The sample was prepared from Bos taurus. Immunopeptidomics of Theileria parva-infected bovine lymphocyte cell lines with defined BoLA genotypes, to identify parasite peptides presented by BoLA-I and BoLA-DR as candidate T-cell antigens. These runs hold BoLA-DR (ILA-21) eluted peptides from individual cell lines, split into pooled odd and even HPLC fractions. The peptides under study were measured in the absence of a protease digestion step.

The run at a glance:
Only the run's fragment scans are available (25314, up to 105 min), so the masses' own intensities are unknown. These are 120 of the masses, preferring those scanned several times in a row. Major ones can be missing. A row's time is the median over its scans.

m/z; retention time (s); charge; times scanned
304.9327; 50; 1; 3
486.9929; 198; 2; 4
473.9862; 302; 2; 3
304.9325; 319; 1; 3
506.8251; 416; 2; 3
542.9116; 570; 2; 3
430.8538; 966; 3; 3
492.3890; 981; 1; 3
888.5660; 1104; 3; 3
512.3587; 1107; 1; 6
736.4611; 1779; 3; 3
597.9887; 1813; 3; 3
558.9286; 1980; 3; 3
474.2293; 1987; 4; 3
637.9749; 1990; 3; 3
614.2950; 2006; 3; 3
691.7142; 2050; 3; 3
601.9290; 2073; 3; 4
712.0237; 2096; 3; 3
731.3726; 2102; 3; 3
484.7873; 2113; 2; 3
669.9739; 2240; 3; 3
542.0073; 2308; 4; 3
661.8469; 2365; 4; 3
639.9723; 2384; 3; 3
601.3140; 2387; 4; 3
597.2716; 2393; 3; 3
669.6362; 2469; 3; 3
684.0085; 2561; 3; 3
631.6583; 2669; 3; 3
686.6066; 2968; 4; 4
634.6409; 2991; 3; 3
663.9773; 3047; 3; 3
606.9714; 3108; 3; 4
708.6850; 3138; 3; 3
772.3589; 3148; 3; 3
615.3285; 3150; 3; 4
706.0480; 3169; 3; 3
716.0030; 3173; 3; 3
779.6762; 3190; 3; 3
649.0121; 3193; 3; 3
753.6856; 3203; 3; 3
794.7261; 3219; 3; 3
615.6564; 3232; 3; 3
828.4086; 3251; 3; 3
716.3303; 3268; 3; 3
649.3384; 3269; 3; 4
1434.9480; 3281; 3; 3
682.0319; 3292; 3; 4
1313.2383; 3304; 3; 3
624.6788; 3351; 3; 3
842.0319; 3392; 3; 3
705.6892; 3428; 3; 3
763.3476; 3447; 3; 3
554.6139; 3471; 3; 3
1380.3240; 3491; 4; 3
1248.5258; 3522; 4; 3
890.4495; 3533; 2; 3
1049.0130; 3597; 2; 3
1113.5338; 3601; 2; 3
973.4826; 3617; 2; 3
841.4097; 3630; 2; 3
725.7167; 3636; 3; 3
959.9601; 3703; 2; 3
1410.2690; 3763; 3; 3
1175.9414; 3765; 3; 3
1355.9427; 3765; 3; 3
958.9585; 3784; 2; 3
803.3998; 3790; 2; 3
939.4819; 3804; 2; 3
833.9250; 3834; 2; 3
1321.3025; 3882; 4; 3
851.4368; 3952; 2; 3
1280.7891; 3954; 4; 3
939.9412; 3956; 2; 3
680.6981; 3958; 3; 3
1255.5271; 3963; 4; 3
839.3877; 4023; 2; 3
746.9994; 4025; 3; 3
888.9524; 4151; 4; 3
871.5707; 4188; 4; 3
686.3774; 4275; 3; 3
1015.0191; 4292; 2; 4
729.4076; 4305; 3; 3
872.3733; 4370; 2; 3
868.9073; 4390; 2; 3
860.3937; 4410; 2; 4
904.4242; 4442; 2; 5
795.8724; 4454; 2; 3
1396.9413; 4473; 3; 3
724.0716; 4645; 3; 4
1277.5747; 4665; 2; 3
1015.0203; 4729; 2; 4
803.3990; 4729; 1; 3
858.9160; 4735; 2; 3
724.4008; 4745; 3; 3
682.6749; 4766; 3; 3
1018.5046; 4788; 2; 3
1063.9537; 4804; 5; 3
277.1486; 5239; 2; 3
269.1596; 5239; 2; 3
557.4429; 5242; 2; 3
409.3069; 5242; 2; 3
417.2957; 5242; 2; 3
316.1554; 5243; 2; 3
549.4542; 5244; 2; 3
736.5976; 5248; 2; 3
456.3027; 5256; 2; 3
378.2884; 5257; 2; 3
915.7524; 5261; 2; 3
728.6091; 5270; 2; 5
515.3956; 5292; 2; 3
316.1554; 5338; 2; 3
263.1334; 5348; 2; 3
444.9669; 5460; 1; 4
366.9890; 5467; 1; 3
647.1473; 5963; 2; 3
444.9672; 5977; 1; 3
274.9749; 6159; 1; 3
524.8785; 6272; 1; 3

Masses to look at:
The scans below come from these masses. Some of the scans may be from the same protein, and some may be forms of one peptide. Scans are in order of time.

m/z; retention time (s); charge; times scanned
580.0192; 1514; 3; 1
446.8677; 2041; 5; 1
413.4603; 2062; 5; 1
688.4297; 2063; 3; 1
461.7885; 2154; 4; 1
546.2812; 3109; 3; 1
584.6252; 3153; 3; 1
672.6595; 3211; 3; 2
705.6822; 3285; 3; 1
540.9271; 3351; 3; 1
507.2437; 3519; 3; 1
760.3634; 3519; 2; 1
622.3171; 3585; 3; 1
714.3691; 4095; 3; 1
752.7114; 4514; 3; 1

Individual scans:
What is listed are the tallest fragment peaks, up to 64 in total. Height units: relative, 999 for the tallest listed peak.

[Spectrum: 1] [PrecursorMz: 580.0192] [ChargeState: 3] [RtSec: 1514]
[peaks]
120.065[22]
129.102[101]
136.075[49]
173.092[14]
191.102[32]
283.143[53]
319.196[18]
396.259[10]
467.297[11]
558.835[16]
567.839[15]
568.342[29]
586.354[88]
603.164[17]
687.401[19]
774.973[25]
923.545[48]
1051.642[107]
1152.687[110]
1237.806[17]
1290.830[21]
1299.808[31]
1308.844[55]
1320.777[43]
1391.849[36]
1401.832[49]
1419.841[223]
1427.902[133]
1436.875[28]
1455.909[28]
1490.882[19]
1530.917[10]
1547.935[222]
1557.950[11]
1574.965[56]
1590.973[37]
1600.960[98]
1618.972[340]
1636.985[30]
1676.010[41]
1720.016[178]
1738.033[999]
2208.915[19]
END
Marked peaks:
120.065 y1
136.075 immonium Y
173.092 y2-H2O
191.102 y2
283.143 a2
319.196 y3
396.259 internal PAVK
467.297 internal PAVKA
567.839 b9-H2O 2+
568.342 y6-H2O
586.354 y6
687.401 y7
923.545 b7
1051.642 b8
1152.687 b9
1299.808 y12
1320.777 b11
1391.849 a12
1401.832 b12-H2O
1419.841 b12
1427.902 y13
1530.917 b13-NH3
1547.935 b13
1557.950 y14-NH3
1574.965 y14
1590.973 a14
1600.960 b14-H2O
1618.972 b14
1738.033 p
Rank 1: YFKLRSKKTPAVKAT
Conf.: 99%
From: ATP synthase F(0) complex subunit k, mitochondrial (ATP5MK, Q3ZBI7)

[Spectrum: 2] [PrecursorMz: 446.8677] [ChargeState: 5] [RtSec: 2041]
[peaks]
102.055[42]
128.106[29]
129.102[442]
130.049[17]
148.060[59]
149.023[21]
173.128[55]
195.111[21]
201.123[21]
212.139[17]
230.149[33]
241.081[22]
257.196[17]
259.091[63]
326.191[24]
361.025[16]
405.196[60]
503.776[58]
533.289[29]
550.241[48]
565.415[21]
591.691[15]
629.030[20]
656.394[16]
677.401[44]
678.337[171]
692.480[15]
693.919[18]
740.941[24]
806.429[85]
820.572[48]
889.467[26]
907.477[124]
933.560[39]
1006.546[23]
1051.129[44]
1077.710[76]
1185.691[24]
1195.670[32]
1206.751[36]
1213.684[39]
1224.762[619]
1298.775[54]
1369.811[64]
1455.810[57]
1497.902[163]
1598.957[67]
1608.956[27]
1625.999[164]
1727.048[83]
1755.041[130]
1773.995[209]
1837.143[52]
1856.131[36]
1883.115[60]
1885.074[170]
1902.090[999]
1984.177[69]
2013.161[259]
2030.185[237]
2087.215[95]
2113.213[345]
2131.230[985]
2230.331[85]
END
Marked peaks:
102.055 immonium E
130.049 y1-H2O
148.060 y1
173.128 a2
201.123 b2
212.139 internal TK-H2O
230.149 internal TK
257.196 internal KK
259.091 y2-H2O
405.196 y3
503.776 b8 2+
533.289 y4
550.241 internal FMRD
677.401 y16 3+
692.480 internal PIRILV
1006.546 b8
1206.751 y10-H2O
1224.762 y10
1598.957 b13
1773.995 y14
1885.074 y15-NH3
1902.090 y15
2013.161 y16-NH3
2030.185 y16
2113.213 y17-H2O
2131.230 y17
Rank 1: VTKKFMRDPIRILVKKEE
Conf.: 99%
From: Eukaryotic initiation factor 4A-I (EIF4A1, Q3SZ54) (or a close relative)

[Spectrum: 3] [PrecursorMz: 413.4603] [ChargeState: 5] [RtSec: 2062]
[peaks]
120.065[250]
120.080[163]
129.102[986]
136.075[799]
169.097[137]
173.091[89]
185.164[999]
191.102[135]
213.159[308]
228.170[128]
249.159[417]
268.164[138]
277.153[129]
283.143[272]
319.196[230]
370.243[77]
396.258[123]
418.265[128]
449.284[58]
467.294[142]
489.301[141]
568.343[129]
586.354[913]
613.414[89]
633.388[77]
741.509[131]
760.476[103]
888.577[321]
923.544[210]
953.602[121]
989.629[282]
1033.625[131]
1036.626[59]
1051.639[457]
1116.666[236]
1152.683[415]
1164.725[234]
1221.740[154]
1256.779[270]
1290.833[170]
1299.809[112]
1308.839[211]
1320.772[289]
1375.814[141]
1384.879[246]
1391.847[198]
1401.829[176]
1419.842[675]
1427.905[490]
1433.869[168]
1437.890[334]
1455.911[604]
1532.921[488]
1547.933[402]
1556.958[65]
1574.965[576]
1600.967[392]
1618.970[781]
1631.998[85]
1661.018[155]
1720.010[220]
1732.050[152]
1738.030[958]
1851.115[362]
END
Relative to scan 1, the neutral mass is about 325.23 Da heavier. Recurring here: that scan's y1, y2, y3, y6, y12 and y13.
Marked peaks:
120.065 y1
120.080 immonium F
136.075 immonium Y
173.091 y2-H2O
185.164 a2
191.102 y2
213.159 b2
268.164 internal PAV
319.196 y3
370.243 internal AVKA
396.258 internal PAVK
418.265 y4
467.294 internal PAVKA
489.301 b4
568.343 y6-H2O
586.354 y6
1299.809 y12
1427.905 y13
1556.958 b13-H2O
1574.965 b13
1720.010 y15-H2O
1738.030 y15
1851.115 y16
Rank 1: IVLYFKLRSKKTPAVKAT
Conf.: 99%
From: ATP synthase F(0) complex subunit k, mitochondrial (ATP5MK, Q3ZBI7)

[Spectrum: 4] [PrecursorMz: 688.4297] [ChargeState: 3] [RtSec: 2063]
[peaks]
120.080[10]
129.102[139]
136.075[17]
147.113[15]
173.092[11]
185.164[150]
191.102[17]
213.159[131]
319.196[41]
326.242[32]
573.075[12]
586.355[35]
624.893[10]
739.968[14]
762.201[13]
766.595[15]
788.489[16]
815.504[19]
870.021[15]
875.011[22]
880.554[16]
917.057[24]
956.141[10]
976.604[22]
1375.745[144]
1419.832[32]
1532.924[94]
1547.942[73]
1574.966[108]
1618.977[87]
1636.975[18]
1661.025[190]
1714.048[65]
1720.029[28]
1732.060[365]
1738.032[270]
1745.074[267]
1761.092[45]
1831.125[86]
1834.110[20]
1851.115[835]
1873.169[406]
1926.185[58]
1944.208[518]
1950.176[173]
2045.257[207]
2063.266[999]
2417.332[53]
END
The same neutral mass as scan 3, in a different charge state and at about the same time. Recurring here: scan 3's b2, b13, y2, y3, y6, y15 and y16.
Marked peaks:
120.080 immonium F
136.075 immonium Y
173.092 y2-H2O
185.164 a2
191.102 y2
213.159 b2
319.196 y3
326.242 b3
586.355 y6
624.893 b10 2+
917.057 y16-H2O 2+
1574.966 b13
1720.029 y15-H2O
1738.032 y15
1745.074 b15
1851.115 y16
1873.169 b16
1926.185 b17-H2O
1944.208 b17
1950.176 y17
2063.266 p
Rank 1: IVLYFKLRSKKTPAVKAT
Conf.: 99%
From: ATP synthase F(0) complex subunit k, mitochondrial (ATP5MK, Q3ZBI7)

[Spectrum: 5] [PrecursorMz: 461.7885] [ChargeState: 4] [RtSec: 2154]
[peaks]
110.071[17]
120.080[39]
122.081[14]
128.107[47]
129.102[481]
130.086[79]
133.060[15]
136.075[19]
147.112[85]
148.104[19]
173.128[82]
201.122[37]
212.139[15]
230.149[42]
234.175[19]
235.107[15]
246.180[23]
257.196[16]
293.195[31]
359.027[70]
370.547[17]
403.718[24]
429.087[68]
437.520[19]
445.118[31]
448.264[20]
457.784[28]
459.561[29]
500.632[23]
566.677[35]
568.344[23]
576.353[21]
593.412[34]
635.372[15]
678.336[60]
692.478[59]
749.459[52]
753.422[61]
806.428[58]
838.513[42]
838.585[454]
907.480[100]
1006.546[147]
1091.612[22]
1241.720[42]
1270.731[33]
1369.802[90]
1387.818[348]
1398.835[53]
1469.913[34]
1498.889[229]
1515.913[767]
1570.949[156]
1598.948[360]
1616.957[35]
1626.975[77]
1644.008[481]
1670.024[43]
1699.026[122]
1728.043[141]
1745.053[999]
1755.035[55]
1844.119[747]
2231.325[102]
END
Against scan 2, this peptide measures about 386.18 Da lighter. Recurring here: that scan's b2, b8 and b13. Shifted by that mass: that scan's y4 to 147.112 (y1 here), y10 to 838.585 (y7 here), y14 to 1387.818 (y11 here), y15 to 1515.913 (y12 here), y16 to 1644.008 (y13 here).
Marked peaks:
120.080 immonium F
129.102 y1-H2O
130.086 y1-NH3
147.112 y1
173.128 a2
201.122 b2
212.139 internal TK-H2O
230.149 internal TK
246.180 y2
257.196 internal KK
566.677 b14 3+
593.412 internal PIRIL
692.478 internal PIRILV
749.459 y12-H2O 2+
838.585 y7
1006.546 b8
1369.802 y11-H2O
1387.818 y11
1498.889 y12-NH3
1515.913 y12
1570.949 a13
1598.948 b13
1626.975 y13-NH3
1644.008 y13
1745.053 y14
1844.119 p
Rank 1: VTKKFMRDPIRILVK
Conf.: 99%
From: Eukaryotic initiation factor 4A-I (EIF4A1, Q3SZ54) (or a close relative)

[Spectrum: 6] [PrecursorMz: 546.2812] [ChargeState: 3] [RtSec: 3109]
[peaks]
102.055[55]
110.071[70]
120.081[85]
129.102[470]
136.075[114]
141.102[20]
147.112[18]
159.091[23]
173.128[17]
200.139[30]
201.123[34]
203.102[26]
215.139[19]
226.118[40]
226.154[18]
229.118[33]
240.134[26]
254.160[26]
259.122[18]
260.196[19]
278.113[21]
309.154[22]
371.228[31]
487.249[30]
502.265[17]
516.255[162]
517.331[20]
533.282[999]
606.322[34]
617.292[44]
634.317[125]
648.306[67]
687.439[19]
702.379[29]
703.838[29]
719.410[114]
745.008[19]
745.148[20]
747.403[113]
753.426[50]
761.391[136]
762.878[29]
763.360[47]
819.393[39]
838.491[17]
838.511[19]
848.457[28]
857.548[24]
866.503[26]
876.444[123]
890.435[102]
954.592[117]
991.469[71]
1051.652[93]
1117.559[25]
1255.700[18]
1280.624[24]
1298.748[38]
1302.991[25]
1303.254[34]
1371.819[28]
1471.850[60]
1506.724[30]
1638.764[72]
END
Marked peaks:
102.055 immonium E
120.081 immonium F
136.075 immonium Y
201.123 a2
229.118 b2
254.160 internal PR
278.113 internal YN
502.265 y8 2+
516.255 y4-NH3
533.282 y4
606.322 a5
617.292 b5-NH3
634.317 b5
648.306 y5
719.410 a6
747.403 b6
761.391 y6
876.444 b7
890.435 y7
1117.559 y9
1280.624 y10
1506.724 y12-NH3
Rank 1: IDKYNIELDPRFN
Conf.: 99%
From: Casein kinase II subunit alpha (CSNK2A1, P68399)

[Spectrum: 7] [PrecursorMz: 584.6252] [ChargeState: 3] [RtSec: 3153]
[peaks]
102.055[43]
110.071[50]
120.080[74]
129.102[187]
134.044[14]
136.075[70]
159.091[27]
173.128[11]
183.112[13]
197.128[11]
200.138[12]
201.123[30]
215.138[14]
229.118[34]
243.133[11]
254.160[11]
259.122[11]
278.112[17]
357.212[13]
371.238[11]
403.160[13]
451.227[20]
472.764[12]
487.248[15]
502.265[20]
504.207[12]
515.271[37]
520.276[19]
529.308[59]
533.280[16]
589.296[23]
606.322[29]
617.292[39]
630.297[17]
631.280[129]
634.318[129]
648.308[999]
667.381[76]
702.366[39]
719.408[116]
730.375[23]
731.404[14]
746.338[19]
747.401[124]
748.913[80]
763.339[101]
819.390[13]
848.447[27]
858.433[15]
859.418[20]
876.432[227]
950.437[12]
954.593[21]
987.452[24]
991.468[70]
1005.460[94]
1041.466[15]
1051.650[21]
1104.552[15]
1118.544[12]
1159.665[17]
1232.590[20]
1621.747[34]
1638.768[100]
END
Relative to scan 6, this peptide measures about 115.03 Da heavier. The peaks in common include that scan's b2, b5 and b6. Moved by the same mass: scan 6's y4 to 648.308 (y5 here), y5 to 763.339 (y6 here), y7 to 1005.460 (y8 here), y9 to 1232.590 (y10 here).
Marked peaks:
102.055 immonium E
120.080 immonium F
134.044 y1
136.075 immonium Y
201.123 a2
215.138 internal IE-CO
229.118 b2
243.133 internal IE
254.160 internal PR
278.112 internal YN
357.212 b3
502.265 b4-H2O
515.271 internal PRFN
520.276 b4
606.322 a5
617.292 b5-NH3
630.297 y5-H2O
631.280 y5-NH3
634.318 b5
648.308 y5
719.408 a6
730.375 b6-NH3
747.401 b6
763.339 y6
858.433 b7-H2O
859.418 b7-NH3
876.432 p 2+
987.452 y8-H2O
1005.460 y8
1104.552 b9
1118.544 y9
1232.590 y10
1621.747 y13-NH3
1638.768 y13
Rank 1: IDKYNIELDPRFND
Conf.: 99%
From: Casein kinase II subunit alpha (CSNK2A1, P68399)

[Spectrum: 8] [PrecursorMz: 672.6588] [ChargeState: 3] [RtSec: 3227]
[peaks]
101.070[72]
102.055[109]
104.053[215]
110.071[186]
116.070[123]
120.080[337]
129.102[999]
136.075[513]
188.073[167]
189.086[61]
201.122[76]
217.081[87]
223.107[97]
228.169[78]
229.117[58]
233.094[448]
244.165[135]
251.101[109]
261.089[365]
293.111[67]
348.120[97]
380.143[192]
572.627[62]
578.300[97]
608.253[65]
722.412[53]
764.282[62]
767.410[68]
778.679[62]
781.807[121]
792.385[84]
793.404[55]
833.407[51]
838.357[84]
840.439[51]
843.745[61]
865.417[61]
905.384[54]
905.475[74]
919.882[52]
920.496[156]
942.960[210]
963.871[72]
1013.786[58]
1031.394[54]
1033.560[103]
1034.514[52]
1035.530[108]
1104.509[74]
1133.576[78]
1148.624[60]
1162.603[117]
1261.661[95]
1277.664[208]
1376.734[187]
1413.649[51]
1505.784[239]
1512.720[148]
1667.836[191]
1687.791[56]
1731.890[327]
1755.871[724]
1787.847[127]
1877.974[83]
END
Marked peaks:
101.070 immonium Q
102.055 immonium E
104.053 immonium M
116.070 y1
136.075 immonium Y
233.094 a2
244.165 y2
261.089 b2
348.120 b3
380.143 internal ESY
942.960 y16 2+
1035.530 y9
1148.624 y10
1277.664 y11
1376.734 y12
1505.784 y13
1755.871 y15
Rank 1: MESYEVEIDGKTYQVKP
Conf.: 99%
From: Methionine aminopeptidase 2 (METAP2, Q3ZC89)

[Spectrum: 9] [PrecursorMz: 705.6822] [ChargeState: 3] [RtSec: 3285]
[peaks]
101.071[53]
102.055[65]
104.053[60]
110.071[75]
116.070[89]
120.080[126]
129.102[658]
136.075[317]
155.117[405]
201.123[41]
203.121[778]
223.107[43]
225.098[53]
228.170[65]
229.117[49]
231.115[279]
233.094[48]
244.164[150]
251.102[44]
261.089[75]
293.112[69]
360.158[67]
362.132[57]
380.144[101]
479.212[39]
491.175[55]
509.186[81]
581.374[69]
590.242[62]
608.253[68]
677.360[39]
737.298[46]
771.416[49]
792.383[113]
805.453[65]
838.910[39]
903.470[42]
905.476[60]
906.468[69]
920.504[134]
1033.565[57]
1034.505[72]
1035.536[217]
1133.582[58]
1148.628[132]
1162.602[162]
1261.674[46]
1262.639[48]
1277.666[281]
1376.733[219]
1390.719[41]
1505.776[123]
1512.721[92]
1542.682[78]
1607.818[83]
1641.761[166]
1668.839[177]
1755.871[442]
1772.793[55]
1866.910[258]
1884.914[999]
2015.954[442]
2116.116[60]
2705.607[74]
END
Compared with scan 8, this peptide measures about 99.07 Da heavier. Shared peaks include scan 8's y1, y2, y9, y10, y11, y12, y13 and y15. Moved by the same mass: scan 8's b2 to 360.158 (b3 here).
Marked peaks:
101.071 immonium Q
102.055 immonium E
104.053 immonium M
116.070 y1
136.075 immonium Y
201.123 internal EV-CO
203.121 a2
223.107 internal SY-CO
228.170 internal VK
229.117 internal EV
231.115 b2
233.094 internal ME-CO
244.164 y2
251.102 internal SY
261.089 internal ME
293.112 internal YE
360.158 b3
362.132 internal ESY-H2O
380.144 internal ESY
479.212 internal SYEV
509.186 internal ESYE
1035.536 y9
1148.628 y10
1277.666 y11
1376.733 y12
1505.776 y13
1668.839 y14
1755.871 y15
1772.793 b15
1866.910 y16-H2O
1884.914 y16
2015.954 y17
Rank 1: VMESYEVEIDGKTYQVKP
Conf.: 99%
From: Methionine aminopeptidase 2 (METAP2, Q3ZC89)

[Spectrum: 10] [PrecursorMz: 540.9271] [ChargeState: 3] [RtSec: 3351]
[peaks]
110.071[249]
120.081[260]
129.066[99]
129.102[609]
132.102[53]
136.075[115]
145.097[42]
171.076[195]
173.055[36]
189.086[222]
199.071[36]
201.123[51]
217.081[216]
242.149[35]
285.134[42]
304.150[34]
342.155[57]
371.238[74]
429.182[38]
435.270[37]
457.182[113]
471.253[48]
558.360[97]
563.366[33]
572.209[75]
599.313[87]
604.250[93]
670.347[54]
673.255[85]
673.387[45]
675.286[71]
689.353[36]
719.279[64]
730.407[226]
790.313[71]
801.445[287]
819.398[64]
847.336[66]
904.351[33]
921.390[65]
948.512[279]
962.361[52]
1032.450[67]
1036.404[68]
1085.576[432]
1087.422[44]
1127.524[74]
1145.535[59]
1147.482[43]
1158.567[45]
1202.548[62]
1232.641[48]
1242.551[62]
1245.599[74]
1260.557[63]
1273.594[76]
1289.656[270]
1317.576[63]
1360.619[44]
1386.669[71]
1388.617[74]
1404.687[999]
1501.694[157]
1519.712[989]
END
Marked peaks:
110.071 immonium H
120.081 immonium F
129.066 internal AG
132.102 y1
173.055 internal DG
189.086 a2
199.071 b2-H2O
217.081 b2
242.149 y3-H2O
285.134 internal FH
342.155 internal GFH
457.182 internal DGFH
558.360 y6
673.255 b6
673.387 y7
730.407 y8
801.445 y9
948.512 y10
1085.576 y11
1232.641 y12
1289.656 y13
1386.669 y14-H2O
1404.687 y14
1501.694 y15-H2O
1519.712 y15
Rank 1: TDDGFHFAGDGKLGAI
Conf.: 99%
From: Integrin beta-2 (ITGB2, P32592)

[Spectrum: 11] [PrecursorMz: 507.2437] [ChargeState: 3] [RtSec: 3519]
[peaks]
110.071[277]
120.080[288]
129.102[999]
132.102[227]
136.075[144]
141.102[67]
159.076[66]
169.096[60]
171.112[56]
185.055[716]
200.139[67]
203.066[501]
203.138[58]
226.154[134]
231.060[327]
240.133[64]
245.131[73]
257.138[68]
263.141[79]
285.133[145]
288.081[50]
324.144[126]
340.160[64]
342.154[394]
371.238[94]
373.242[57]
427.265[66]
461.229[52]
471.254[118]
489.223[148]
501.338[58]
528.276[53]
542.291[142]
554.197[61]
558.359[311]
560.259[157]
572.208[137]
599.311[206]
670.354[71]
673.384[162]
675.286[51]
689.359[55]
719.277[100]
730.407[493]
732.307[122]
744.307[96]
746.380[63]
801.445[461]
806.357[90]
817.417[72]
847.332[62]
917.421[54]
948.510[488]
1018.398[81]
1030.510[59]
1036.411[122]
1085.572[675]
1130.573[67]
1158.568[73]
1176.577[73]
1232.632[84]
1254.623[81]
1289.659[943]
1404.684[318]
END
Compared with scan 10, the neutral mass is about 101.05 Da lighter. Recurring here: that scan's y7, y8, y9, y10, y11, y12, y13 and y14. Shifted by that mass: scan 10's b6 to 572.208 (b5 here).
Marked peaks:
110.071 immonium H
120.080 immonium F
132.102 y1
171.112 internal LG
203.066 a2
203.138 y2
231.060 b2
257.138 internal FH-CO
285.133 internal FH
288.081 b3
342.154 internal GFH
373.242 y4
489.223 internal GFHF
501.338 y5
554.197 b5-H2O
558.359 y6
572.208 b5
673.384 y7
719.277 b6
730.407 y8
801.445 y9
847.332 b8
948.510 y10
1085.572 y11
1232.632 y12
1289.659 y13
1404.684 y14
Rank 1: DDGFHFAGDGKLGAI
Conf.: 99%
From: Integrin beta-2 (ITGB2, P32592)

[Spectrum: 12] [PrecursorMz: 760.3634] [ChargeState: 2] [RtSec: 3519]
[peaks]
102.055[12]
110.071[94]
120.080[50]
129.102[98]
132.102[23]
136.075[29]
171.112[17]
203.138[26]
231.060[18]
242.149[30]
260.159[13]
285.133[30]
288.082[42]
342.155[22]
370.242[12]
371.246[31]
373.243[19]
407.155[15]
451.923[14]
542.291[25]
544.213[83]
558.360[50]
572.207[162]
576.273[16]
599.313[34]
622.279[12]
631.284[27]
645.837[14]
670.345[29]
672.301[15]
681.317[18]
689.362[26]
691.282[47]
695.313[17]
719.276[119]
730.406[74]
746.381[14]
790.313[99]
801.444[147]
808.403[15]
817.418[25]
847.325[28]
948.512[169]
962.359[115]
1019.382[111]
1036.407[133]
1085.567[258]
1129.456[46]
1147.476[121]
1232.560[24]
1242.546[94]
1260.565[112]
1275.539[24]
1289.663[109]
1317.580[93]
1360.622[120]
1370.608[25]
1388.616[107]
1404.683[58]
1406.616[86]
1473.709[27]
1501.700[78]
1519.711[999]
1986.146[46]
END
Same neutral mass as scan 11, at another charge and at about the same time. The peaks in common include that scan's y4, y6, y8, y9, y10, y11, y13 and y14.
Marked peaks:
110.071 immonium H
120.080 immonium F
132.102 y1
171.112 internal LG
203.138 y2
231.060 b2
242.149 y3-H2O
260.159 y3
285.133 internal FH
288.082 b3
342.155 internal GFH
370.242 internal KLGA
373.243 y4
544.213 a5
558.360 y6
572.207 b5
691.282 a6
719.276 b6
730.406 y8
790.313 b7
801.444 y9
948.512 y10
962.359 b9
1019.382 b10
1085.567 y11
1129.456 b11-H2O
1147.476 b11
1232.560 a12
1242.546 b12-H2O
1260.565 b12
1289.663 y13
1317.580 b13
1360.622 a14
1370.608 b14-H2O
1388.616 b14
1404.683 y14
1519.711 p
Rank 1: DDGFHFAGDGKLGAI
Conf.: 99%
From: Integrin beta-2 (ITGB2, P32592)

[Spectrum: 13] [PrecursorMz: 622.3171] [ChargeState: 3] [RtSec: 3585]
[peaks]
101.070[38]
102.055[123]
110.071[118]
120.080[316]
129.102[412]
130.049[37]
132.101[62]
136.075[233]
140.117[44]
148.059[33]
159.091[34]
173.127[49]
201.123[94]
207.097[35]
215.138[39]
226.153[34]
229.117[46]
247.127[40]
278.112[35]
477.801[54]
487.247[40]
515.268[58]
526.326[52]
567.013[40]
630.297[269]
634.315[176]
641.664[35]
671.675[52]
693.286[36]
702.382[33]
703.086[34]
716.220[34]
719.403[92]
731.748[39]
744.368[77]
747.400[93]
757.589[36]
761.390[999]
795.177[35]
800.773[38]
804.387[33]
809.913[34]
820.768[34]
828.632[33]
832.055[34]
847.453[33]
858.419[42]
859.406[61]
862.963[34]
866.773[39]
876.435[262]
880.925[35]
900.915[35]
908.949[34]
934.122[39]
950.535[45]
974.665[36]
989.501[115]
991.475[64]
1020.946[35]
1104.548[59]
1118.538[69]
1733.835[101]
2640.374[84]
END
Relative to scan 7, the neutral mass is about 113.08 Da heavier. The peaks in common include that scan's b2, b5, b6 and b9. Moved by the same mass: that scan's y1 to 247.127 (y2 here), y5 to 761.390 (y6 here), y8 to 1118.538 (y9 here).
Marked peaks:
102.055 immonium E
120.080 immonium F
132.101 y1
136.075 immonium Y
201.123 a2
229.117 b2
247.127 y2
278.112 internal YN
515.268 internal PRFN
630.297 internal PRFND
634.315 b5
719.403 a6
744.368 y6-NH3
747.400 b6
761.390 y6
809.913 b13 2+
859.406 b7-NH3
876.435 b7
989.501 y8
1104.548 b9
1118.538 y9
1733.835 b14
Rank 1: IDKYNIELDPRFNDI
Conf.: 99%
From: Casein kinase II subunit alpha (CSNK2A1, P68399)

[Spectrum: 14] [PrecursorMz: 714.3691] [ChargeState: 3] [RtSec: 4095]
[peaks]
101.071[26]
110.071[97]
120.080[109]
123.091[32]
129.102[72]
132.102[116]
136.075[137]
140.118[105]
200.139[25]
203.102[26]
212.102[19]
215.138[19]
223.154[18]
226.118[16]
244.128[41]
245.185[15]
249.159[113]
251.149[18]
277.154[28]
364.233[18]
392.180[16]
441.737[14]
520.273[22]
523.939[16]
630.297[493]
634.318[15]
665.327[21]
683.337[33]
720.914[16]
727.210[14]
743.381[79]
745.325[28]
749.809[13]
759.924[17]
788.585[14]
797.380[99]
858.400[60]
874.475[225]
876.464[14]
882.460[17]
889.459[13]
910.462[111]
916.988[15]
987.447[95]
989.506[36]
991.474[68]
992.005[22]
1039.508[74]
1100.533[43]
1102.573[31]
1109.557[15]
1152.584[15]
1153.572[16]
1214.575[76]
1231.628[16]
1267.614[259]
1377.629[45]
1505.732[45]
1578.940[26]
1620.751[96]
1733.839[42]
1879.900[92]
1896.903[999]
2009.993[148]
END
Compared with scan 13, the neutral mass is about 276.16 Da heavier. Shared peaks include that scan's y1. Moved by the same mass: scan 13's b5 to 910.462 (b7 here), b7 to 1152.584 (b9 here), b14 to 2009.993 (b16 here).
Marked peaks:
120.080 immonium F
132.102 y1
136.075 immonium Y
244.128 internal DK
245.185 y2
249.159 a2
277.154 b2
392.180 b3
520.273 b4
630.297 internal PRFND
634.318 b10 2+
665.327 b5-H2O
683.337 b5
743.381 internal PRFNDI
797.380 b6
874.475 y7
910.462 b7
989.506 y8
1039.508 b8
1152.584 b9
1231.628 y10
1267.614 b10
1896.903 b15
2009.993 b16
Rank 1: YIDKYNIELDPRFNDIL
Conf.: 99%
From: Casein kinase II subunit alpha (CSNK2A1, P68399)

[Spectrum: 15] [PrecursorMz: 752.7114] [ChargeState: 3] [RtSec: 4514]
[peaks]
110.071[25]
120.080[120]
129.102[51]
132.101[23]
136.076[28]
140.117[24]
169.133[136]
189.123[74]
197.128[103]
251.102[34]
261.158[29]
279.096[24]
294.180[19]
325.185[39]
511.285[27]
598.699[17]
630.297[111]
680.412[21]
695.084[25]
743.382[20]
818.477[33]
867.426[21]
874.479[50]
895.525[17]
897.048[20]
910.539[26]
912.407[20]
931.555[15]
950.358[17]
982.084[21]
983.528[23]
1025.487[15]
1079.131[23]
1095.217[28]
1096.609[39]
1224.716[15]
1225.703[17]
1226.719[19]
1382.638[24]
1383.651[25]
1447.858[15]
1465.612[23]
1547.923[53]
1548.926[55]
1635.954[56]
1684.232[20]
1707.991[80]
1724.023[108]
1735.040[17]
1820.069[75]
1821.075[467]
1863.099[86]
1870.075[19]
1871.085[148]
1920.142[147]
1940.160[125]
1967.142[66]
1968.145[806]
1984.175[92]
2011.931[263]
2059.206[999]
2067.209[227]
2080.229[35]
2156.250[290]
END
Compared with scan 14, this peptide measures about 115.03 Da heavier. Recurring here: scan 14's y1 and y7. Moved by the same mass: scan 14's b6 to 912.407 (b7 here), b7 to 1025.487 (b8 here), b10 to 1382.638 (b11 here), b15 to 2011.931 (b16 here).
Marked peaks:
120.080 immonium F
132.101 y1
136.076 immonium Y
251.102 a2
279.096 b2
874.479 y7
912.407 b7
1025.487 b8
1382.638 b11
1383.651 b11 isotope
2011.931 b16
Rank 1: DYIDKYNIELDPRFNDIL
Conf.: 90%
From: Casein kinase II subunit alpha (CSNK2A1, P68399)
Apparently also in the isolation window: VPPVQVSPLIKLGRYSALFLG, 3+, precursor 752.12. Ions: y2 189.123, b2 197.128, b3 294.180, y9 983.528, y10 1096.609, y14 1547.923

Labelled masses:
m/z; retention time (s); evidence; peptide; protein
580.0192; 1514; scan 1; YFKLRSKKTPAVKAT; ATP5MK
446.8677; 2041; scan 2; VTKKFMRDPIRILVKKEE; EIF4A1 (or a close relative)
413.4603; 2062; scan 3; IVLYFKLRSKKTPAVKAT; ATP5MK
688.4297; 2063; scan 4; IVLYFKLRSKKTPAVKAT; ATP5MK
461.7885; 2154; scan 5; VTKKFMRDPIRILVK; EIF4A1 (or a close relative)
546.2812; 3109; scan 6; IDKYNIELDPRFN; CSNK2A1
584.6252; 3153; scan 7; IDKYNIELDPRFND; CSNK2A1
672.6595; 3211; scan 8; MESYEVEIDGKTYQVKP; METAP2
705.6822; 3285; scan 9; VMESYEVEIDGKTYQVKP; METAP2
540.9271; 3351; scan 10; TDDGFHFAGDGKLGAI; ITGB2
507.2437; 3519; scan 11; DDGFHFAGDGKLGAI; ITGB2
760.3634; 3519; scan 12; DDGFHFAGDGKLGAI; ITGB2
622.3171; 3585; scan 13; IDKYNIELDPRFNDI; CSNK2A1
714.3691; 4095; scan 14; YIDKYNIELDPRFNDIL; CSNK2A1
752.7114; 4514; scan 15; DYIDKYNIELDPRFNDIL; CSNK2A1

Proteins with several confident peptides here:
- Scans 1, 3 and 4: 2 peptides of ATP synthase F(0) complex subunit k, mitochondrial (ATP5MK, Q3ZBI7). These scans cover residues 41-58 of its 58 residues.
- Scans 2 and 5: 2 peptides of Eukaryotic initiation factor 4A-I (EIF4A1, Q3SZ54). These scans cover residues 223-240 of its 406 residues. Each could also come from a close relative.
- Scans 6, 7, 13, 14 and 15: 5 peptides of Casein kinase II subunit alpha (CSNK2A1, P68399). These scans cover residues 256-273 of its 391 residues.
- Scans 8 and 9: 2 peptides of Methionine aminopeptidase 2 (METAP2, Q3ZC89). These scans cover residues 306-323 of its 477 residues.
- Scans 10, 11 and 12: 2 peptides of Integrin beta-2 (ITGB2, P32592). These scans cover residues 263-278 of its 769 residues.